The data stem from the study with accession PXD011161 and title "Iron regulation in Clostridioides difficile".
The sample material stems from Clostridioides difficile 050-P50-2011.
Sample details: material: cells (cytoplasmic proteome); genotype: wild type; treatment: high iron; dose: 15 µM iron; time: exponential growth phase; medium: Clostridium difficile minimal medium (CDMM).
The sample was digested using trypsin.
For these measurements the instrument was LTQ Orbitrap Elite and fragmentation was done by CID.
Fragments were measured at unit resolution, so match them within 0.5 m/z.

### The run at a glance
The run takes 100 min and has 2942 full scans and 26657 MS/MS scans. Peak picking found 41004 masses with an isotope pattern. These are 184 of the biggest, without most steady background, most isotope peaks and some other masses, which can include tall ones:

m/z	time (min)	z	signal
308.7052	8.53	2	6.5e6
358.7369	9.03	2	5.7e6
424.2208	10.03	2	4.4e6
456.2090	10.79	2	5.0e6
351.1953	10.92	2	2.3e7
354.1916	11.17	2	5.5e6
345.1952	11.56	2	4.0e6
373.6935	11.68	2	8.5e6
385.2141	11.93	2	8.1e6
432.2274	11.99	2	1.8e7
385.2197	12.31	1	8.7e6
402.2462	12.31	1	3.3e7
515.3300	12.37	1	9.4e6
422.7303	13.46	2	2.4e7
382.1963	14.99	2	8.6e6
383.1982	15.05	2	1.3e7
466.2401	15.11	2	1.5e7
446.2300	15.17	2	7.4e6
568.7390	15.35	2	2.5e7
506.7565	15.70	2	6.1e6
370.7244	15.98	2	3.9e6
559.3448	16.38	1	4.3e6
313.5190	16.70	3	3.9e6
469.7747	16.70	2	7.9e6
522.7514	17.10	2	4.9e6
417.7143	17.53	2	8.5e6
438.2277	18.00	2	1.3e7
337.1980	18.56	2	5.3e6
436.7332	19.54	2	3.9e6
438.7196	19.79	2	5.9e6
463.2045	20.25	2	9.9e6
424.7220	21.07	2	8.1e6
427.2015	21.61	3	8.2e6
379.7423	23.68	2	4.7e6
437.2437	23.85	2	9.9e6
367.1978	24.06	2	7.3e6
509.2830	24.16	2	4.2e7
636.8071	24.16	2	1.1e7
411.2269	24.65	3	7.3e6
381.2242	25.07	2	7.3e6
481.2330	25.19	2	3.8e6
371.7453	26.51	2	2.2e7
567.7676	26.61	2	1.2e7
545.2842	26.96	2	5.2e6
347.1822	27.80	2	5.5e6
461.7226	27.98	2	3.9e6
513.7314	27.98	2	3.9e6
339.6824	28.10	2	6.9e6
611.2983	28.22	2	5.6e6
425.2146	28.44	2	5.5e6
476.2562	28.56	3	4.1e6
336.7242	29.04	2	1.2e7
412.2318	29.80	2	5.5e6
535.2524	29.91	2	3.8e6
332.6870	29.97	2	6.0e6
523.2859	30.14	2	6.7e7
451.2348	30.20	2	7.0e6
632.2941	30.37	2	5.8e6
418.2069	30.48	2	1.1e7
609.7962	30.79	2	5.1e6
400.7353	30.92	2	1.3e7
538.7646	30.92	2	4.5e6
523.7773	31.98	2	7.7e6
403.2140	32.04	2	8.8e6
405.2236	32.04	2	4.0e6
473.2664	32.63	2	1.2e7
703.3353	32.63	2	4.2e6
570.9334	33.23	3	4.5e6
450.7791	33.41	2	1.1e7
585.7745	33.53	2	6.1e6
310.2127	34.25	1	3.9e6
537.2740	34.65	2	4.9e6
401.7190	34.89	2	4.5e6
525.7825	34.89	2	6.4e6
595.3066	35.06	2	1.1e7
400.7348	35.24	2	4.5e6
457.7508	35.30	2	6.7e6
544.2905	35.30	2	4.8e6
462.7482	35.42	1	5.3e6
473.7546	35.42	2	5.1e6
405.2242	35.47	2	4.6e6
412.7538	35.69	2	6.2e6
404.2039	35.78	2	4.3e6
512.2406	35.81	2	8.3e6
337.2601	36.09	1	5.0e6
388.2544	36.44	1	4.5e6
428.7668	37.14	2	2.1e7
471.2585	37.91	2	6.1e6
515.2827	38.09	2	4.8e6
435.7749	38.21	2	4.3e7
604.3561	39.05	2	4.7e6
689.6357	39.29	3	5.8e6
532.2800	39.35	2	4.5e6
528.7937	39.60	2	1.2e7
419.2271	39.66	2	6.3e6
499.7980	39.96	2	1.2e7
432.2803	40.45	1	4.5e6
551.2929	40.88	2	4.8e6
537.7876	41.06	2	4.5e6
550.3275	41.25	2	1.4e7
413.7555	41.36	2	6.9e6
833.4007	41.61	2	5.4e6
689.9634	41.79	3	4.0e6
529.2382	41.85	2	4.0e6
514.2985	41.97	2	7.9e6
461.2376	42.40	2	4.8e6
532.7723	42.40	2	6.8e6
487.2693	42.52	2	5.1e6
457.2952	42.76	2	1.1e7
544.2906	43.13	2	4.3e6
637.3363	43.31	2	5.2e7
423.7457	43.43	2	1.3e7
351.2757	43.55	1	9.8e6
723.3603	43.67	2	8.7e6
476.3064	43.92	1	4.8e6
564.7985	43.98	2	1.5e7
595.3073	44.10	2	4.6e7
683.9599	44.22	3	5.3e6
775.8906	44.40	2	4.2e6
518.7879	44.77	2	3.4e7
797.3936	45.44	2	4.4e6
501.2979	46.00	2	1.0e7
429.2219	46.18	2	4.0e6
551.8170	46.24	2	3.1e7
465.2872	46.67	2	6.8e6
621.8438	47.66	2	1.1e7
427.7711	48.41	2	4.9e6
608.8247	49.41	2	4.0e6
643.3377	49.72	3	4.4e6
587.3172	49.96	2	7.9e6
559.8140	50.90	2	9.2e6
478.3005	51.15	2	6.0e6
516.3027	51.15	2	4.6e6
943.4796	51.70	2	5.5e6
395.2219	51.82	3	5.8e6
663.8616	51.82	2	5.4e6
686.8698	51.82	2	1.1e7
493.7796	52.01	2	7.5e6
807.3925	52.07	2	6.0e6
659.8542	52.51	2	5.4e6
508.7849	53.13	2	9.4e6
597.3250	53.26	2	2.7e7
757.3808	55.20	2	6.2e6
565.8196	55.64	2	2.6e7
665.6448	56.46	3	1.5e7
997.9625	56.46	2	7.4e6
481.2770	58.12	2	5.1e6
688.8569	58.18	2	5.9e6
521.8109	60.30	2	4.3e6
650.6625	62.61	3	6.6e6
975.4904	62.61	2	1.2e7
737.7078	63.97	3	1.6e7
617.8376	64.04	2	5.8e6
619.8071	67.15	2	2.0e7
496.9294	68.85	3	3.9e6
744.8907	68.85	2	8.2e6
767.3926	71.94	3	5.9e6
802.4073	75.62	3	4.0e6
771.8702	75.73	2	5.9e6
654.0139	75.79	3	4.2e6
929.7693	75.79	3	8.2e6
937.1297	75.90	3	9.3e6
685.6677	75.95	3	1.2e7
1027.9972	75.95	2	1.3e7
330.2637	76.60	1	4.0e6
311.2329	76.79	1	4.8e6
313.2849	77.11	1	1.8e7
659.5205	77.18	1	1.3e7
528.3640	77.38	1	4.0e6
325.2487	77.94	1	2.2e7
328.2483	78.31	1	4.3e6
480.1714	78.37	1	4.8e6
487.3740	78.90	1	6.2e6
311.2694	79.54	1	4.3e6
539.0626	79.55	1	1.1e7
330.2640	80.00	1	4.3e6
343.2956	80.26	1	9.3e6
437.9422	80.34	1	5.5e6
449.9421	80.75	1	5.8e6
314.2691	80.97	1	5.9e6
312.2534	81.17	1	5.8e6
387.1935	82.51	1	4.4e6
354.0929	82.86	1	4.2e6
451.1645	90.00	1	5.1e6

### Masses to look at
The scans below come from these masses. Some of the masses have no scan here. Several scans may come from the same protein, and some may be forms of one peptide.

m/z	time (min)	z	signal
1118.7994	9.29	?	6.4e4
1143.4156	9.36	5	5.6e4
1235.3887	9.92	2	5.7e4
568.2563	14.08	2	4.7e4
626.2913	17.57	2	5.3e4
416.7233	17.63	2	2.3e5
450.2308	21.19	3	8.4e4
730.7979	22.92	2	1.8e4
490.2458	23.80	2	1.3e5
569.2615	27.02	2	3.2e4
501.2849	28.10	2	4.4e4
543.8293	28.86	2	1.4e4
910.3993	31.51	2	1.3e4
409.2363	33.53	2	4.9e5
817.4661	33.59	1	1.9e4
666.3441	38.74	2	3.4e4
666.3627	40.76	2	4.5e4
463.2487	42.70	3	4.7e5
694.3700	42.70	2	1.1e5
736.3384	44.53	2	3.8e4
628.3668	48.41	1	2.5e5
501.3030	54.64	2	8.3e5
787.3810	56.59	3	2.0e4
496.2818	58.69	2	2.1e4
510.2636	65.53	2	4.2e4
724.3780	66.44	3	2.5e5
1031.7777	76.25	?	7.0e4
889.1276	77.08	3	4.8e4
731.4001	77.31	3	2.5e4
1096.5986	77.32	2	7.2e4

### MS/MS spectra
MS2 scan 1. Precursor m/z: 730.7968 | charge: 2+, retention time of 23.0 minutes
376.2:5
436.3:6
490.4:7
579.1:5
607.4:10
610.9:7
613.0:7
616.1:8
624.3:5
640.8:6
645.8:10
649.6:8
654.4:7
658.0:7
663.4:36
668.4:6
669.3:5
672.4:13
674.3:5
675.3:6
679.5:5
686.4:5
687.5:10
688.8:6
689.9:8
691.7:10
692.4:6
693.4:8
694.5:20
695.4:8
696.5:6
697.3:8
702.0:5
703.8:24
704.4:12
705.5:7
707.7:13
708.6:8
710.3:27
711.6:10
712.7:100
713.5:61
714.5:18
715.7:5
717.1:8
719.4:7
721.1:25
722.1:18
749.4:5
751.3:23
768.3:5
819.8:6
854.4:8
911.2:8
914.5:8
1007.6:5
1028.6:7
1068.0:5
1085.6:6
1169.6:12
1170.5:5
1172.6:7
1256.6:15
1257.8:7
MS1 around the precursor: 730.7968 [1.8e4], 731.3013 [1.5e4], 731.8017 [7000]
Ion assignments: 710.3 (b9), 751.3 (y10), 694.5 (y9), 1256.6 (b17), 1169.6 (b16), 607.4 (y8), 854.4 (b11), 914.5 (y11), 695.4 (y9 isotope), 1028.6 (y13), 490.4 (b7), 1172.6 (y15), 1257.8 (b17 isotope), 692.4 (b9-H2O), 436.3 (y5), 1085.6 (y14), 749.4 (b10-H2O), 376.2 (b5), 1170.5 (b16 isotope), 1007.6 (b14-H2O)
Potential peptides:
#1 GGSSSGGGYGSGGGGSSSV (0.99)
From: Keratin, type II cytoskeletal 2 epidermal (KRT2, P35908, Homo sapiens) (or a close relative), a common contaminant

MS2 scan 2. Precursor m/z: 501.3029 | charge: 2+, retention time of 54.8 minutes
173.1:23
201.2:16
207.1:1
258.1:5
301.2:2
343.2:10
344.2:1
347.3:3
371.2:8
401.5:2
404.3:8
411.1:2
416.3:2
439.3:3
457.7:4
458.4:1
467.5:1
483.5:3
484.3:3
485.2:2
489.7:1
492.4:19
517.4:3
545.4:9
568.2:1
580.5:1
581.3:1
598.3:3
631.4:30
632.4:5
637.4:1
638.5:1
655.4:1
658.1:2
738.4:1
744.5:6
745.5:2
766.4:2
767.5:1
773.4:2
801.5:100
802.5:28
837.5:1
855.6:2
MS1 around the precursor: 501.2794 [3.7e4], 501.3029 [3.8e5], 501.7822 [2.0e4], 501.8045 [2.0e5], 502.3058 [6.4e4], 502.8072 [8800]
Ion assignments: 801.5 (y8), 631.4 (y6), 802.5 (y8 isotope), 173.1 (a2), 492.4 (parent-H2O++), 201.2 (b2), 343.2 (a4), 371.2 (b4), 404.3 (y4), 744.5 (y7), 632.4 (y6 isotope), 258.1 (b3), 347.3 (y3), 598.3 (b6), 517.4 (y5), 401.5 (y8++), 745.5 (y7 isotope)
Potential peptides:
#1 SLGINIGSIK (0.99)
From: ABC transporter sugar-family permease (SAMEA1402399_01979, A0AB74QH70)

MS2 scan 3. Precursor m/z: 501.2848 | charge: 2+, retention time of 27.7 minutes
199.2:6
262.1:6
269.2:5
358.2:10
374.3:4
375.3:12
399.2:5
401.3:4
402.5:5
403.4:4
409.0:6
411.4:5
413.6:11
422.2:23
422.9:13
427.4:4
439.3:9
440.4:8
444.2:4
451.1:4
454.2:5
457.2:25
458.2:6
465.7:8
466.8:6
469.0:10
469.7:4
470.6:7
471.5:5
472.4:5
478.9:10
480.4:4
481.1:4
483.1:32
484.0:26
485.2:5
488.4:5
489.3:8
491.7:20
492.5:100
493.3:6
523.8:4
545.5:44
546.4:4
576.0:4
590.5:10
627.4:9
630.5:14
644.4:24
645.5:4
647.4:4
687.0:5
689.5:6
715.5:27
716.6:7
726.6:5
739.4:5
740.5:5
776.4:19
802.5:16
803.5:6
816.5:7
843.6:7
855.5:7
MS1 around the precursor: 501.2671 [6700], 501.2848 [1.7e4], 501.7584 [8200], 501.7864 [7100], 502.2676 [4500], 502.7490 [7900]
Ion assignments: 492.5 (parent-H2O++), 545.5 (y5), 715.5 (y7), 457.2 (b5), 644.4 (y6), 422.2 (y8++), 375.3 (y3), 358.2 (b4), 627.4 (b7), 439.3 (b5-H2O), 843.6 (y8), 855.5 (b9), 716.6 (y7 isotope), 458.2 (b5 isotope), 726.6 (b8), 488.4 (y4), 269.2 (b3-H2O), 546.4 (y5 isotope), 645.5 (y6 isotope)
Potential peptides:
#1 GTQAVGIVEK (0.99)
From: Adenylate kinase (adk, Q18CH9)

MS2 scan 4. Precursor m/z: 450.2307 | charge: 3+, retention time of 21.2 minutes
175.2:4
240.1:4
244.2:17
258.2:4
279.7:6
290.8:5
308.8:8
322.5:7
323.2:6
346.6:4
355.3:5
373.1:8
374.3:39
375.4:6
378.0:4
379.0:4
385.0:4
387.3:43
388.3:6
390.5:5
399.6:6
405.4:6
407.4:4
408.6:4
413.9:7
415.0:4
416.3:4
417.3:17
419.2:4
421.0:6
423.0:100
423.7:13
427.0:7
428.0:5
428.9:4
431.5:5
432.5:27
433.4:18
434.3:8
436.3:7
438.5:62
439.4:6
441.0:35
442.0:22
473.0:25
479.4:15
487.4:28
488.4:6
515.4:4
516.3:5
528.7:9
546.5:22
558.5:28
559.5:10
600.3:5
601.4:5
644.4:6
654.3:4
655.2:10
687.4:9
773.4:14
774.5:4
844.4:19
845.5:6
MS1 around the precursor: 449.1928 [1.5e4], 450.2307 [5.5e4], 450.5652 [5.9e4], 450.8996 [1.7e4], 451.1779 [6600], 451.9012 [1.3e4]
Ion assignments: 423.0 (b7-H2O++), 387.3 (b6-H2O++ or b3-H2O), 374.3 (y3), 558.5 (y5), 487.4 (y4), 473.0 (y8++), 546.5 (y9++), 844.4 (b7-H2O), 244.2 (y4++), 479.4 (b8-H2O++), 773.4 (b6-H2O), 559.5 (y5 isotope), 687.4 (y6), 528.7 (b9-H2O++), 845.5 (b7-H2O isotope), 279.7 (y5++), 375.4 (y3 isotope), 774.5 (b6-H2O isotope), 240.1 (b2-H2O)
Potential peptides:
#1 EQM(ox)KEEALVQK (0.99)
From: Phage protein (SAMEA1402399_02943, A0AB74QEW7)

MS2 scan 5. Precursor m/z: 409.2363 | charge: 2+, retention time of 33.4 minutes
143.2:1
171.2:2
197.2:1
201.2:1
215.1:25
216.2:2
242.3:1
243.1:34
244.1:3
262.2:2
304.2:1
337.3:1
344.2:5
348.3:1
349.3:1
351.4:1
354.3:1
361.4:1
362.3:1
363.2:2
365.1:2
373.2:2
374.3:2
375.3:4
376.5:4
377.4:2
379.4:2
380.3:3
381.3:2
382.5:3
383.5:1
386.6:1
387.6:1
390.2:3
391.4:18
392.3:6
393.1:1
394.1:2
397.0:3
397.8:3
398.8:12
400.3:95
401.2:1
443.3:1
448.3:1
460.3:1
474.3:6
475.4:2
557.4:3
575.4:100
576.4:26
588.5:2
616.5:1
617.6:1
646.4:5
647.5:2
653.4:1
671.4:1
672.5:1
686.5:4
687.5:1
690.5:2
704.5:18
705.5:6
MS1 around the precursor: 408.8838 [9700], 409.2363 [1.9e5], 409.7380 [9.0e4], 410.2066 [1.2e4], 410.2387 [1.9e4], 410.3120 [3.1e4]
Ion assignments: 575.4 (y5), 400.3 (parent-H2O++), 243.1 (b2), 576.4 (y5 isotope), 215.1 (a2), 704.5 (y6), 705.5 (y6 isotope), 474.3 (y4), 344.2 (b3), 375.3 (y3), 686.5 (y6-H2O), 557.4 (y5-H2O), 262.2 (y2), 475.4 (y4 isotope), 687.5 (y6-H2O isotope)
Potential peptides:
#1 IETVLDK (0.99)
From: ABC transporter permease (SAMEA1402399_02418, A0AB74QCT4)

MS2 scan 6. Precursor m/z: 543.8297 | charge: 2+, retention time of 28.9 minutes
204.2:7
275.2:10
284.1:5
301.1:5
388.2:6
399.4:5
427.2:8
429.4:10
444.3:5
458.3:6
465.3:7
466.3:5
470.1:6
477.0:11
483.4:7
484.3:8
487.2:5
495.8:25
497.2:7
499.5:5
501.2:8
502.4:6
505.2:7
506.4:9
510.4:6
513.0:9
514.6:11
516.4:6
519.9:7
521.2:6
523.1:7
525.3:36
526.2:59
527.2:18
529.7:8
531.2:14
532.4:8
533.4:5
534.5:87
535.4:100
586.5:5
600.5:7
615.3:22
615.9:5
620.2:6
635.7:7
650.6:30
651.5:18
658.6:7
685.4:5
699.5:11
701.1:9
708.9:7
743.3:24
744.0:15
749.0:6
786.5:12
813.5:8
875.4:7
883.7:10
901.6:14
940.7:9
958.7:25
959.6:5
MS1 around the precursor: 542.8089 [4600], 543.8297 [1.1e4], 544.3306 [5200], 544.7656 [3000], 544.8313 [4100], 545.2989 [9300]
Ion assignments: 534.5 (parent-H2O++), 958.7 (y10), 901.6 (y9), 786.5 (y8), 699.5 (b7), 275.2 (y3), 883.7 (b9), 940.7 (b10), 501.2 (b5), 484.3 (b5-NH3), 600.5 (b6), 483.4 (b5-H2O), 204.2 (y2), 388.2 (y4), 586.5 (y6), 959.6 (y10 isotope), 301.1 (b3), 284.1 (b3-NH3)
Potential peptides:
#1 KGDTVVVIAGK (0.99)
From: Large ribosomal subunit protein uL24 (rplX, Q18CG6)

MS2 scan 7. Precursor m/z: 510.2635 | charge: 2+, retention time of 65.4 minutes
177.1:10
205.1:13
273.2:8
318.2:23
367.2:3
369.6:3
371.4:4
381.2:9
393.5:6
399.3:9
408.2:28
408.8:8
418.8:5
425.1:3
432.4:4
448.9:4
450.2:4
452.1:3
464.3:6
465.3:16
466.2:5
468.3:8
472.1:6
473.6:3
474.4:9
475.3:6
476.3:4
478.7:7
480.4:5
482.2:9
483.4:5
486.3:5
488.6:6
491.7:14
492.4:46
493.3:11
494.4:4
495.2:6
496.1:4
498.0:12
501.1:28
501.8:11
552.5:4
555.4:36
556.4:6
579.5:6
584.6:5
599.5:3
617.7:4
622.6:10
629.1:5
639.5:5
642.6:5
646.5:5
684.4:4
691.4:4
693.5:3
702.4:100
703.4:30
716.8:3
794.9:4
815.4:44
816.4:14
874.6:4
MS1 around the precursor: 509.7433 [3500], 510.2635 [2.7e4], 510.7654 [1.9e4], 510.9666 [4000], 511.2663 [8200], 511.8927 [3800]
Ion assignments: 702.4 (y6), 815.4 (y7), 555.4 (y5), 703.4 (y6 isotope), 408.2 (y7++), 501.1 (parent-H2O++), 318.2 (b3), 465.3 (b4), 816.4 (y7 isotope), 205.1 (b2), 177.1 (a2), 381.2 (y3), 399.3 (y7-H2O++), 468.3 (y4), 556.4 (y5 isotope), 466.2 (b4 isotope), 684.4 (y6-H2O), 450.2 (y4-H2O)
Potential peptides:
#1 GFIFSSFSK (0.99)
From: ABC transporter permease (SAMEA1402399_02418, A0AB74QCT4)

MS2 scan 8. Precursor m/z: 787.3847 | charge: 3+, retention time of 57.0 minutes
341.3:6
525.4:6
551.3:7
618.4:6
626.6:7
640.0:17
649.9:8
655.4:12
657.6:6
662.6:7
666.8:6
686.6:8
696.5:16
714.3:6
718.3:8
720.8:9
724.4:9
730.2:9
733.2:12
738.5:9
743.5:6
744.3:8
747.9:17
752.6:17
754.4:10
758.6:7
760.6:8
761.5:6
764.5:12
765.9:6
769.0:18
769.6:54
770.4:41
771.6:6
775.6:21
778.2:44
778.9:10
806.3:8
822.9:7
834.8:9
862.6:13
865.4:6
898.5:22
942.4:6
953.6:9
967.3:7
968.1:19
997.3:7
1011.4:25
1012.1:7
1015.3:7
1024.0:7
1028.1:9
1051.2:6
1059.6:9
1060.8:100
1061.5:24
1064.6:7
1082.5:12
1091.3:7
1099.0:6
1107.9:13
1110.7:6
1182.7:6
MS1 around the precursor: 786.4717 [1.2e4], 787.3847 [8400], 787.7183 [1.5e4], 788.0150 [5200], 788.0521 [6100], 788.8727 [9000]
Ion assignments: 778.2 (y14++), 898.5 (y16++), 769.0 (y14-H2O++), 640.0 (y12++), 696.5 (y13++), 862.6 (b15-H2O++ or y8), 1107.9 (b20++), 733.2 (y7), 1082.5 (b9), 834.8 (y15++), 1028.1 (y18-H2O++), 806.3 (b7), 1051.2 (b19++)
Potential peptides:
#1 SSINYQIYINSSQENSSNALK (0.90)
From: ABC transporter permease (SAMEA1402399_02418, A0AB74QCT4)

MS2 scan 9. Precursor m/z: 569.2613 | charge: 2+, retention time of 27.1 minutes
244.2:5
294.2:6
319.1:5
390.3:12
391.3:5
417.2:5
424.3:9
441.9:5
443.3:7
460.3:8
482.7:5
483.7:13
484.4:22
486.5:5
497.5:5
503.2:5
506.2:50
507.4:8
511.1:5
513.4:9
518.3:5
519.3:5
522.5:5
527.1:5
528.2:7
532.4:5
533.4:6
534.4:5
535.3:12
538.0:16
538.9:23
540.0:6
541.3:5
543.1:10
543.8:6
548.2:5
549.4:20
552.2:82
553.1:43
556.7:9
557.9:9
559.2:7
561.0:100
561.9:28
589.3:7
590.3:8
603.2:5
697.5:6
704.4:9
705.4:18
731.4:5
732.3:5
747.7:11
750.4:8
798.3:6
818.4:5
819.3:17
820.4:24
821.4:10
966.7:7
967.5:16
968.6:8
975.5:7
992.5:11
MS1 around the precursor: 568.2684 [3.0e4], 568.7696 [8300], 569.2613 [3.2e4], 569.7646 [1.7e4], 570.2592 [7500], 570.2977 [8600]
Ion assignments: 549.4 (b5), 819.3 (y8), 483.7 (y9++), 390.3 (y4), 704.4 (y7), 589.3 (y6), 603.2 (b6-NH3), 417.2 (b4-NH3), 518.3 (y5), 319.1 (b3), 731.4 (b7-NH3), 818.4 (b8-NH3)
Potential peptides:
#1 GNFDDAQSGVK (0.99)
From: Threonine synthase (thrC, Q185Q9)

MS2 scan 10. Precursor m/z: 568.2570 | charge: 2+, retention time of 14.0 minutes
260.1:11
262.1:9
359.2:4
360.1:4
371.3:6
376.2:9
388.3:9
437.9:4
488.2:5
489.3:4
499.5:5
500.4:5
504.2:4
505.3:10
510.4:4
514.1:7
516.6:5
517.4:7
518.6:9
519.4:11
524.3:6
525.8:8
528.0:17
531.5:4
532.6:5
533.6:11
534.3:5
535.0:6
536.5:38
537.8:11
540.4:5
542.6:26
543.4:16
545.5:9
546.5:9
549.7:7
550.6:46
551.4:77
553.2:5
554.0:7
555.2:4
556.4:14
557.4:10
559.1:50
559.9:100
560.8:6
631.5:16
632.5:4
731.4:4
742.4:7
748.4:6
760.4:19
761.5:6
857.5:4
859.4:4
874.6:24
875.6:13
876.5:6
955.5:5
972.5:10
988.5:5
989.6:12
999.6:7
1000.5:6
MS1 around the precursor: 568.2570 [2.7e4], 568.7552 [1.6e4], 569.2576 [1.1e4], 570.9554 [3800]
Ion assignments: 559.1 (parent-H2O++), 874.6 (y7), 760.4 (y6), 631.5 (y5), 875.6 (y7 isotope), 989.6 (b8), 260.1 (y2), 505.3 (b4), 972.5 (b8-NH3), 376.2 (b3), 388.3 (y3), 262.1 (b2), 517.4 (y4), 742.4 (y6-H2O), 748.4 (b6), 371.3 (y3-NH3), 761.5 (y6 isotope), 500.4 (y4-NH3), 488.2 (b4-NH3), 988.5 (y8), 499.5 (y4-H2O), 857.5 (y7-NH3), 437.9 (y7++), 859.4 (b7-NH3), 731.4 (b6-NH3), 359.2 (b3-NH3), 632.5 (y5 isotope)
Potential peptides:
#1 M(ox)NNENEQLK (0.99)
From: Phage protein (SAMEA1402399_02943, A0AB74QEW7)

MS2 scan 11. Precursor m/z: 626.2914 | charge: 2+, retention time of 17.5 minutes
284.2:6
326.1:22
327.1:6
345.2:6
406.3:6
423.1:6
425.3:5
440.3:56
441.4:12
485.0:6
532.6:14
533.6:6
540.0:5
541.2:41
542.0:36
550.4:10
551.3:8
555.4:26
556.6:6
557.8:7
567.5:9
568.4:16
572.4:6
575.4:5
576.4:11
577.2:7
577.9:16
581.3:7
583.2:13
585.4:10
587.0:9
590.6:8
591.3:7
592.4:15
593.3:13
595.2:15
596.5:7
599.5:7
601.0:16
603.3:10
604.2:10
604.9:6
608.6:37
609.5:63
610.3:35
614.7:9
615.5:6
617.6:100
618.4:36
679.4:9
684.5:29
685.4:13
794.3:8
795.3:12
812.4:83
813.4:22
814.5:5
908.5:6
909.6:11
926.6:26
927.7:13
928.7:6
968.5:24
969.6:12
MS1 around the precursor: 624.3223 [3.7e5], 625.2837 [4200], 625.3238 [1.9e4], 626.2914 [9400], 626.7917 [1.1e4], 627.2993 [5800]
Ion assignments: no assignments
Potential peptides: unidentified

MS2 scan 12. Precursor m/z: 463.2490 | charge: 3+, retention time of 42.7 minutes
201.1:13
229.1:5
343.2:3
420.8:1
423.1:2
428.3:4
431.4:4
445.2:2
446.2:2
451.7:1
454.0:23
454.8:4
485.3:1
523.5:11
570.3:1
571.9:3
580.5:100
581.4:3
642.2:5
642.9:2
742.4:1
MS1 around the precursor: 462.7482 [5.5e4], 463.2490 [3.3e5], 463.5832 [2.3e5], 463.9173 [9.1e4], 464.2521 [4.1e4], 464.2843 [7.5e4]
Ion assignments: 580.5 (y10++), 201.1 (a2), 523.5 (y9++), 229.1 (b2), 431.4 (y7++), 428.3 (a4), 343.2 (b3)
Potential peptides:
#1 DINIAFNNKPNK (0.90)
From: ABC transporter permease (SAMEA1402399_02418, A0AB74QCT4)

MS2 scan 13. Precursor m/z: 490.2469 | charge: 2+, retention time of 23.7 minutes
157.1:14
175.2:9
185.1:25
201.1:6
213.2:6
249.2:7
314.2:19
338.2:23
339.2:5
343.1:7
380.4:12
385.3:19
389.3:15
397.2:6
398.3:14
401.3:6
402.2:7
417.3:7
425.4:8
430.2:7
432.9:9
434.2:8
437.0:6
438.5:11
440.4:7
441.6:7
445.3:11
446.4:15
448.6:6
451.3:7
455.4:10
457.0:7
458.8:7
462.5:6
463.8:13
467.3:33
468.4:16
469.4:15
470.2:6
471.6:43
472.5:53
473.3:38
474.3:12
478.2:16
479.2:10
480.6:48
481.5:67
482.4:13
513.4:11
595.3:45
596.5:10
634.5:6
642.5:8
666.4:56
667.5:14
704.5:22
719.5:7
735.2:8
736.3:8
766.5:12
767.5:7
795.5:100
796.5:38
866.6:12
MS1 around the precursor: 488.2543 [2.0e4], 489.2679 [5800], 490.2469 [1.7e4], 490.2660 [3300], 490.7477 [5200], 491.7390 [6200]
Ion assignments: 795.5 (y6), 481.5 (parent-H2O++), 666.4 (y5), 595.3 (y4), 796.5 (y6 isotope), 467.3 (y3), 185.1 (b2), 338.2 (y2), 314.2 (b3), 385.3 (b4), 157.1 (y1-H2O or a2), 667.5 (y5 isotope), 398.3 (y6++), 866.6 (y7), 513.4 (b5), 596.5 (y4 isotope), 175.2 (y1)
Potential peptides:
#1 LAEAQEYR (0.99)
From: Phage protein (SAMEA1402399_02943, A0AB74QEW7)

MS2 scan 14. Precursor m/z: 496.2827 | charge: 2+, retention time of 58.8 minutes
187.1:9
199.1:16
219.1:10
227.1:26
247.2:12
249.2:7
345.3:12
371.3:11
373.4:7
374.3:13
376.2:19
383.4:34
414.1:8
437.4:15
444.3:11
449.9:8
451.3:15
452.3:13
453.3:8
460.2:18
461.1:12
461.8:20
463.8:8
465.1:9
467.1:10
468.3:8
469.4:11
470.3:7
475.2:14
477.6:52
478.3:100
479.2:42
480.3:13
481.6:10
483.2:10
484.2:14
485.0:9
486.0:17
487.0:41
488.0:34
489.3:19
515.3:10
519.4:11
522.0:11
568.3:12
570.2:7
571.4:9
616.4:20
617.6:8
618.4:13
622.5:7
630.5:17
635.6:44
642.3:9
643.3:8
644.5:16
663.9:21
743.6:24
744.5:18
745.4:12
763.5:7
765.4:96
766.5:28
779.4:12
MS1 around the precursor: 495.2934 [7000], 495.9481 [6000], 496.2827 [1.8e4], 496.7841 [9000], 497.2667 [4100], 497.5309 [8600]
Ion assignments: 765.4 (y6), 487.0 (parent-H2O++), 383.4 (y6++), 766.5 (y6 isotope), 227.1 (b2), 616.4 (b5), 376.2 (y3), 489.3 (y4), 199.1 (a2), 618.4 (y5), 374.3 (b3)
Potential peptides:
#1 LLFEISNR (0.95)
From: Threonine synthase (thrC, Q185Q9)

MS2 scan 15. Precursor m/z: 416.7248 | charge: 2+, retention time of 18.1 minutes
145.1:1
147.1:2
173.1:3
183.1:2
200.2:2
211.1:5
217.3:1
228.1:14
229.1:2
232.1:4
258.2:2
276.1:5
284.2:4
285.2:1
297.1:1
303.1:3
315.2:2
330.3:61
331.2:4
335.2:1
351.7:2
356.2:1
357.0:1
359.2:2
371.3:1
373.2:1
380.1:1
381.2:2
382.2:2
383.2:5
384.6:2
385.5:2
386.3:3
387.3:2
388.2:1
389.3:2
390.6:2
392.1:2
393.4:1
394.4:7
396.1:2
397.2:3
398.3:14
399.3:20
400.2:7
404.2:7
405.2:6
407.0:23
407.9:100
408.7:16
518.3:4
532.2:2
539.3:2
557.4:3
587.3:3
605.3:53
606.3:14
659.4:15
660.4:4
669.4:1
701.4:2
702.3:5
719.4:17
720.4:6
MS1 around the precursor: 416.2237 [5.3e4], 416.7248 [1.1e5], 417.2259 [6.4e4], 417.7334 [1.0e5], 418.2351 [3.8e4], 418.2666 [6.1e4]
Ion assignments: 407.9 (parent-H2O++), 605.3 (y5), 719.4 (y6), 408.7 (parent-NH3++), 606.3 (y5 isotope), 228.1 (b2), 720.4 (y6 isotope), 405.2 (y3), 211.1 (b2-NH3), 702.3 (y6-NH3), 276.1 (y2), 518.3 (y4), 557.4 (b5), 303.1 (y5++), 587.3 (y5-H2O), 315.2 (b3), 701.4 (y6-H2O)
Potential peptides:
#1 INSIEEK (0.95)
From: Phage protein (SAMEA1402399_02943, A0AB74QEW7)

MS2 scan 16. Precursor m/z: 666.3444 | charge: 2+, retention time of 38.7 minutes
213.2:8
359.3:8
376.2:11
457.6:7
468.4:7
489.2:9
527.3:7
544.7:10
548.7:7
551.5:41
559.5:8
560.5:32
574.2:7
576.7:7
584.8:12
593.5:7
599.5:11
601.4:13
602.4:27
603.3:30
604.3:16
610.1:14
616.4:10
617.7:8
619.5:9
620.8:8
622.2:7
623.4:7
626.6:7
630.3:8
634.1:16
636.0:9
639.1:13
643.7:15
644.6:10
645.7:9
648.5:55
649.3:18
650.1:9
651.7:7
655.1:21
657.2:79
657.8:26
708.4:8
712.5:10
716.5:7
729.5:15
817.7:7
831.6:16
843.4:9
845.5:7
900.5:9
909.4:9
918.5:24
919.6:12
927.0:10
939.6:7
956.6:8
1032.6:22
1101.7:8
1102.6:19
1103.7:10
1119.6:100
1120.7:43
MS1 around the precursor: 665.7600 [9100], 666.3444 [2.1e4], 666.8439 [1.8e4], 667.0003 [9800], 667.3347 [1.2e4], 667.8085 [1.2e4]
Ion assignments: 1119.6 (y10), 657.2 (parent-H2O++), 1120.7 (y10 isotope), 551.5 (y10-H2O++), 560.5 (y10++), 603.3 (y5), 918.5 (y8), 1032.6 (y9), 831.6 (y7), 729.5 (b7), 610.1 (y11++), 919.6 (y8 isotope), 376.2 (y3), 616.4 (b6), 900.5 (y8-H2O), 489.2 (y4), 843.4 (b8), 956.6 (b9), 1101.7 (y10-H2O), 213.2 (b2), 939.6 (b9-NH3), 716.5 (y6)
Potential peptides:
#1 LVSNSDINLNDK (0.99)
From: Threonine synthase (thrC, Q185Q9)

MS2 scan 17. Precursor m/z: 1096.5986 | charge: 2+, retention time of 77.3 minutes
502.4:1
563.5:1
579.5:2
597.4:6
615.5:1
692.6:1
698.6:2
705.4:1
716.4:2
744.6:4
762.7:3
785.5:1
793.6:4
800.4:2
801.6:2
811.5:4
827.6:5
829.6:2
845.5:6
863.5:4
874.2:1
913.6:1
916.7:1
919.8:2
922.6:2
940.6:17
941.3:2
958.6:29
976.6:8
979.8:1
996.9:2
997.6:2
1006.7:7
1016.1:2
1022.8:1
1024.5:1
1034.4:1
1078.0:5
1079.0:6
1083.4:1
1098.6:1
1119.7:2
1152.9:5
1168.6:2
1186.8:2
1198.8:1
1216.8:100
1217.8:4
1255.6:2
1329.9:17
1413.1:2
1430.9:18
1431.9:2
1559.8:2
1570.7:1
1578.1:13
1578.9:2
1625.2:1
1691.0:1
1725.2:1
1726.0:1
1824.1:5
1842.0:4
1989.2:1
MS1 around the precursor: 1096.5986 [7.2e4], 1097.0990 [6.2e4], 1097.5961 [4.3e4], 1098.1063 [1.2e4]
Ion assignments: 1216.8 (y11), 958.6 (b9-H2O), 1430.9 (y13), 1329.9 (y12), 1578.1 (y14), 976.6 (b9), 1006.7 (y9), 845.5 (b8-H2O), 597.4 (b6-H2O), 1824.1 (b17-H2O), 1217.8 (y11 isotope), 1842.0 (b17), 863.5 (b8), 744.6 (b7-H2O), 762.7 (b7), 919.8 (y8), 1168.6 (b11-H2O), 1431.9 (y13 isotope), 1578.9 (y14 isotope)
Potential peptides:
#1 GTLETLFTLPISNLELVM(ox)GK (0.99)
From: ABC transporter permease (SAMEA1402399_02418, A0AB74QCT4)

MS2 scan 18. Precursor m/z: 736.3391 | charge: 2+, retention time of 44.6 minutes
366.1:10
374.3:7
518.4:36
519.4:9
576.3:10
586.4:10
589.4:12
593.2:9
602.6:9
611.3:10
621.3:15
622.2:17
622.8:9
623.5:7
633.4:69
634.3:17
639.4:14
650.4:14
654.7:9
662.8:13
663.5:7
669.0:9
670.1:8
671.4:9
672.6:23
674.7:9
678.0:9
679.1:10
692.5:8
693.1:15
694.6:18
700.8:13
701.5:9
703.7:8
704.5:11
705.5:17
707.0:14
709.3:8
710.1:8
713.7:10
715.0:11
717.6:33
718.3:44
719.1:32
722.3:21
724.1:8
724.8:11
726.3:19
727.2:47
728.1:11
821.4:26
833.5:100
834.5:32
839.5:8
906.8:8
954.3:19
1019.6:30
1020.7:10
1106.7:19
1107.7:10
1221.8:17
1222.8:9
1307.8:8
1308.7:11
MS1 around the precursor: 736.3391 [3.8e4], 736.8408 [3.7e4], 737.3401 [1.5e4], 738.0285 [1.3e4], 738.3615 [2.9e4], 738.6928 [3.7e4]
Ion assignments: 833.5 (y8), 633.4 (y6), 727.2 (parent-H2O++), 518.4 (y5), 834.5 (y8 isotope), 1019.6 (y9), 821.4 (b7-H2O), 722.3 (b6-H2O), 954.3 (b8), 1106.7 (y10), 634.3 (y6 isotope), 1221.8 (y11), 621.3 (b5-H2O), 639.4 (b5), 1308.7 (y12), 1107.7 (y10 isotope), 1020.7 (y9 isotope), 366.1 (b3), 611.3 (a5 or y11++), 1222.8 (y11 isotope), 519.4 (y5 isotope), 839.5 (b7), 374.3 (y3)
Potential peptides:
#1 YSDSWTVDGSVQK (0.99)
From: Phage protein (SAMEA1402399_02943, A0AB74QEW7)

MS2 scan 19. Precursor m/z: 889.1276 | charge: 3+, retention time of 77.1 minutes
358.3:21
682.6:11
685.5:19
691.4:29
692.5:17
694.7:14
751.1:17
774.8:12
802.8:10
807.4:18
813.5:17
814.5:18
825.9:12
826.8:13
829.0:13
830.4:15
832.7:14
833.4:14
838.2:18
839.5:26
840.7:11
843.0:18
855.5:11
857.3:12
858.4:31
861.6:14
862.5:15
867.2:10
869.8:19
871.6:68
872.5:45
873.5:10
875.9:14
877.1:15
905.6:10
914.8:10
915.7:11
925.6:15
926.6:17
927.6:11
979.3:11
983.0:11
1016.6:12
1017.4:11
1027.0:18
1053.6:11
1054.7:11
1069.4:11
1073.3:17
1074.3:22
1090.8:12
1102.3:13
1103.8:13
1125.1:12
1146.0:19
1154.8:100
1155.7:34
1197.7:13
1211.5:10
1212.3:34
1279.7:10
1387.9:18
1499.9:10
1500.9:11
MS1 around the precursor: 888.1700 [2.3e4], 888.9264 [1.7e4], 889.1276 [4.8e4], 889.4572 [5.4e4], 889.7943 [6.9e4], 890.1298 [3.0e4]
Ion assignments: 1154.8 (b20++), 691.4 (y6), 358.3 (y3), 685.5 (b6), 1073.3 (b19++), 813.5 (b7), 692.5 (y6 isotope), 925.6 (y8), 1016.6 (b18++), 1500.9 (b13 isotope), 1053.6 (y9), 914.8 (b16++), 1499.9 (b13), 1211.5 (b21++), 905.6 (b16-H2O++), 1279.7 (y11)
Potential peptides:
#1 LSEELIQTEDEVLLQSFGLYNPK (0.90)
From: Phage protein (SAMEA1402399_02943, A0AB74QEW7)

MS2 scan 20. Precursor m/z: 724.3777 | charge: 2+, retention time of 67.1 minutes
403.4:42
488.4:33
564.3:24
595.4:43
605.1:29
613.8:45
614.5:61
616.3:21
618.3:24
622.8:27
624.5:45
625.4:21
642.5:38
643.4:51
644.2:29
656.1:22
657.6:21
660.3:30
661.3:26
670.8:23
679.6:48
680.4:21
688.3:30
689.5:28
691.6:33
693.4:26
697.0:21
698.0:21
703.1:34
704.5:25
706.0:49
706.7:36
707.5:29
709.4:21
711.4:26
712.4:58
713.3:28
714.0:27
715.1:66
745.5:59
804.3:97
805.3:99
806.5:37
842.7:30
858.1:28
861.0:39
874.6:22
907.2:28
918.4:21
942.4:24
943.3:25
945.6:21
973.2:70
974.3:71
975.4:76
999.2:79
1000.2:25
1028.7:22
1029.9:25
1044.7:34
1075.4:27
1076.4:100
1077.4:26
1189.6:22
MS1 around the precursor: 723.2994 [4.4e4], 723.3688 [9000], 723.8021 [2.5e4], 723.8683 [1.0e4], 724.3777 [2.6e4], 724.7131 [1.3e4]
Ion assignments: no assignments
Potential peptides: no reliable match

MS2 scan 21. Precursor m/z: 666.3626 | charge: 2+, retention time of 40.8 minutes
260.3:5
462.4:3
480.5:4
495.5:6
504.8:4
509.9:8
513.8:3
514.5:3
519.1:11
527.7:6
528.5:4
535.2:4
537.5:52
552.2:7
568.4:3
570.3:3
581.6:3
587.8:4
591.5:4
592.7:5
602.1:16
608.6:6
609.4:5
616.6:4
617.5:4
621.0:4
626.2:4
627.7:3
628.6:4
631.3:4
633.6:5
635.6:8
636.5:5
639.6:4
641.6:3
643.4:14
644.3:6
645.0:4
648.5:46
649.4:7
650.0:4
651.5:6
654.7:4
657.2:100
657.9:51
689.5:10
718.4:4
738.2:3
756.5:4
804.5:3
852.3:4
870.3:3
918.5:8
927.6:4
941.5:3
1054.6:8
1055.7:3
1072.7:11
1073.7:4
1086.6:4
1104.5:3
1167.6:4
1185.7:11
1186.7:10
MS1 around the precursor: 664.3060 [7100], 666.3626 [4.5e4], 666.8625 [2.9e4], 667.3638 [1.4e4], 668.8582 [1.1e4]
Ion assignments: 657.2 (parent-H2O++), 537.5 (y9++), 602.1 (y10++), 643.4 (b5), 1072.7 (b9), 1185.7 (b10), 1186.7 (b10 isotope), 689.5 (y6), 1054.6 (b9-H2O), 644.3 (b5 isotope), 260.3 (y2), 756.5 (b6), 1167.6 (b10-H2O), 462.4 (y4), 804.5 (y7)
Potential peptides:
#1 EELRDINTTLK (0.99)
From: Phage protein (SAMEA1402399_02943, A0AB74QEW7)

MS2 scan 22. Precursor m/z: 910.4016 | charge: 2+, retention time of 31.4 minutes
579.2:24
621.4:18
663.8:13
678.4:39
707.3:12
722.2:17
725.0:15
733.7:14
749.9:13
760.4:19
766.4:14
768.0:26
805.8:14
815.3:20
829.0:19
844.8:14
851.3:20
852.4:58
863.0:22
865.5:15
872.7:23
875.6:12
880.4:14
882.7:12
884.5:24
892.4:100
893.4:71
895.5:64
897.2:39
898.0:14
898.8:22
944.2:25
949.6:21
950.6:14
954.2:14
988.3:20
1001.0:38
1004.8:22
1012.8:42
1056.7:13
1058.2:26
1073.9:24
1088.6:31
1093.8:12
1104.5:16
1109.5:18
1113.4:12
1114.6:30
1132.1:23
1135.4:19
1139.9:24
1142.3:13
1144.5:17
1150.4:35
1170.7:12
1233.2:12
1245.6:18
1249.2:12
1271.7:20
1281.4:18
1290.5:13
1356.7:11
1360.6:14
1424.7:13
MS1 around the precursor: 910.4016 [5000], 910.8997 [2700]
Ion assignments: no assignments
Potential peptides: no confident match

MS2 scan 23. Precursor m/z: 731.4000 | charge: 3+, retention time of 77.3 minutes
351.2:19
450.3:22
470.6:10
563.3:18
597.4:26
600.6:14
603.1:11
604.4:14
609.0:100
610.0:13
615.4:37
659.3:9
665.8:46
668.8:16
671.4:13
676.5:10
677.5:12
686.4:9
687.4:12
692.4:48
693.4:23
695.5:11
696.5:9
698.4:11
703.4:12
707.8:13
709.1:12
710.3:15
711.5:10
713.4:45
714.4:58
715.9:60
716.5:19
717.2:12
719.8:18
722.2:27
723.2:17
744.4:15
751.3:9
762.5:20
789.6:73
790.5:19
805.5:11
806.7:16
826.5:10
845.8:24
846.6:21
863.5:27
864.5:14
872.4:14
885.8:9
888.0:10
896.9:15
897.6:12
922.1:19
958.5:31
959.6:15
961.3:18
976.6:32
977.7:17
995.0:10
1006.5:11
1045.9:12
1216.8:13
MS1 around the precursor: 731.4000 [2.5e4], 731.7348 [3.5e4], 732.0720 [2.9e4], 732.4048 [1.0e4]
Same neutral mass as scan 17, at another charge and at about the same time. The peaks in common include scan 17's b7, b8, b9, y9 and y11.
Ion assignments: 609.0 (y11++), 789.6 (y14++), 715.9 (y13++), 692.4 (y6), 665.8 (y12++), 615.4 (b6), 976.6 (b9), 958.5 (b9-H2O), 863.5 (b8), 693.4 (y6 isotope), 450.3 (y4), 762.5 (b7), 351.2 (y3), 563.3 (y5), 961.3 (y17++), 977.7 (b9 isotope), 959.6 (b9-H2O isotope), 744.4 (b7-H2O), 864.5 (b8 isotope), 1216.8 (y11), 805.5 (y7), 1006.5 (y9), 995.0 (b18++)
Potential peptides:
#1 GTLETLFTLPISNLELVM(ox)GK (0.99)
From: ABC transporter permease (SAMEA1402399_02418, A0AB74QCT4)

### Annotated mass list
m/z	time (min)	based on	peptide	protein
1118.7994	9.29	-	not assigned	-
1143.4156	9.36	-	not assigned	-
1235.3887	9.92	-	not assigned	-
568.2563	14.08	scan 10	M(ox)NNENEQLK	Phage protein (A0AB74QEW7)
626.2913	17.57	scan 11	not assigned	-
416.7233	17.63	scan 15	INSIEEK	Phage protein (A0AB74QEW7)
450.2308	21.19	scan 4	EQM(ox)KEEALVQK	Phage protein (A0AB74QEW7)
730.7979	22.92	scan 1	GGSSSGGGYGSGGGGSSSV	KRT2 of Homo sapiens (or a close relative), a contaminant
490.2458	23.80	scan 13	LAEAQEYR	Phage protein (A0AB74QEW7)
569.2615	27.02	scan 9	GNFDDAQSGVK	thrC
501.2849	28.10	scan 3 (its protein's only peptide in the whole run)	GTQAVGIVEK	adk (rests on one peptide)
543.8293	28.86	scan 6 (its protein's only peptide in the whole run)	KGDTVVVIAGK	rplX (rests on one peptide)
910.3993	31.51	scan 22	not assigned	-
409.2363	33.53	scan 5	IETVLDK	ABC transporter permease (A0AB74QCT4)
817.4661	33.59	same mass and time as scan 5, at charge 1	IETVLDK	ABC transporter permease (A0AB74QCT4)
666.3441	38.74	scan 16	LVSNSDINLNDK	thrC
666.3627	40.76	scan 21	EELRDINTTLK	Phage protein (A0AB74QEW7)
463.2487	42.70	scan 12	DINIAFNNKPNK	ABC transporter permease (A0AB74QCT4)
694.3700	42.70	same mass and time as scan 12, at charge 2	DINIAFNNKPNK	ABC transporter permease (A0AB74QCT4)
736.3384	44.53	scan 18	YSDSWTVDGSVQK	Phage protein (A0AB74QEW7)
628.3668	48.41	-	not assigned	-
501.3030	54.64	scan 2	SLGINIGSIK	ABC transporter sugar-family permease (A0AB74QH70)
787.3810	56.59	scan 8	SSINYQIYINSSQENSSNALK	ABC transporter permease (A0AB74QCT4)
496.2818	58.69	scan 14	LLFEISNR	thrC
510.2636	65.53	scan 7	GFIFSSFSK	ABC transporter permease (A0AB74QCT4)
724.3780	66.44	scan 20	not assigned	-
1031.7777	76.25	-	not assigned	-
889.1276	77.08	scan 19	LSEELIQTEDEVLLQSFGLYNPK	Phage protein (A0AB74QEW7)
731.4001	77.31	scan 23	GTLETLFTLPISNLELVM(ox)GK	ABC transporter permease (A0AB74QCT4)
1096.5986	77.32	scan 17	GTLETLFTLPISNLELVM(ox)GK	ABC transporter permease (A0AB74QCT4)

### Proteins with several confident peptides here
- Scans 4, 10, 13, 15, 18, 19 and 21: 7 peptides of Phage protein (SAMEA1402399_02943, A0AB74QEW7). These scans cover residues 1-9, 177-187, 196-218, 250-262, 353-363, 404-410 and 534-541 of its 554 residues.
- Scans 5, 7, 8, 12, 17 and 23: 5 peptides of ABC transporter permease (SAMEA1402399_02418, A0AB74QCT4). These scans cover residues 57-68, 121-141, 143-149, 222-241 and 560-568 of its 686 residues.
- Scans 9, 14 and 16: 3 peptides of Threonine synthase (thrC, Q185Q9). These scans cover residues 192-202, 246-257 and 330-337 of its 493 residues.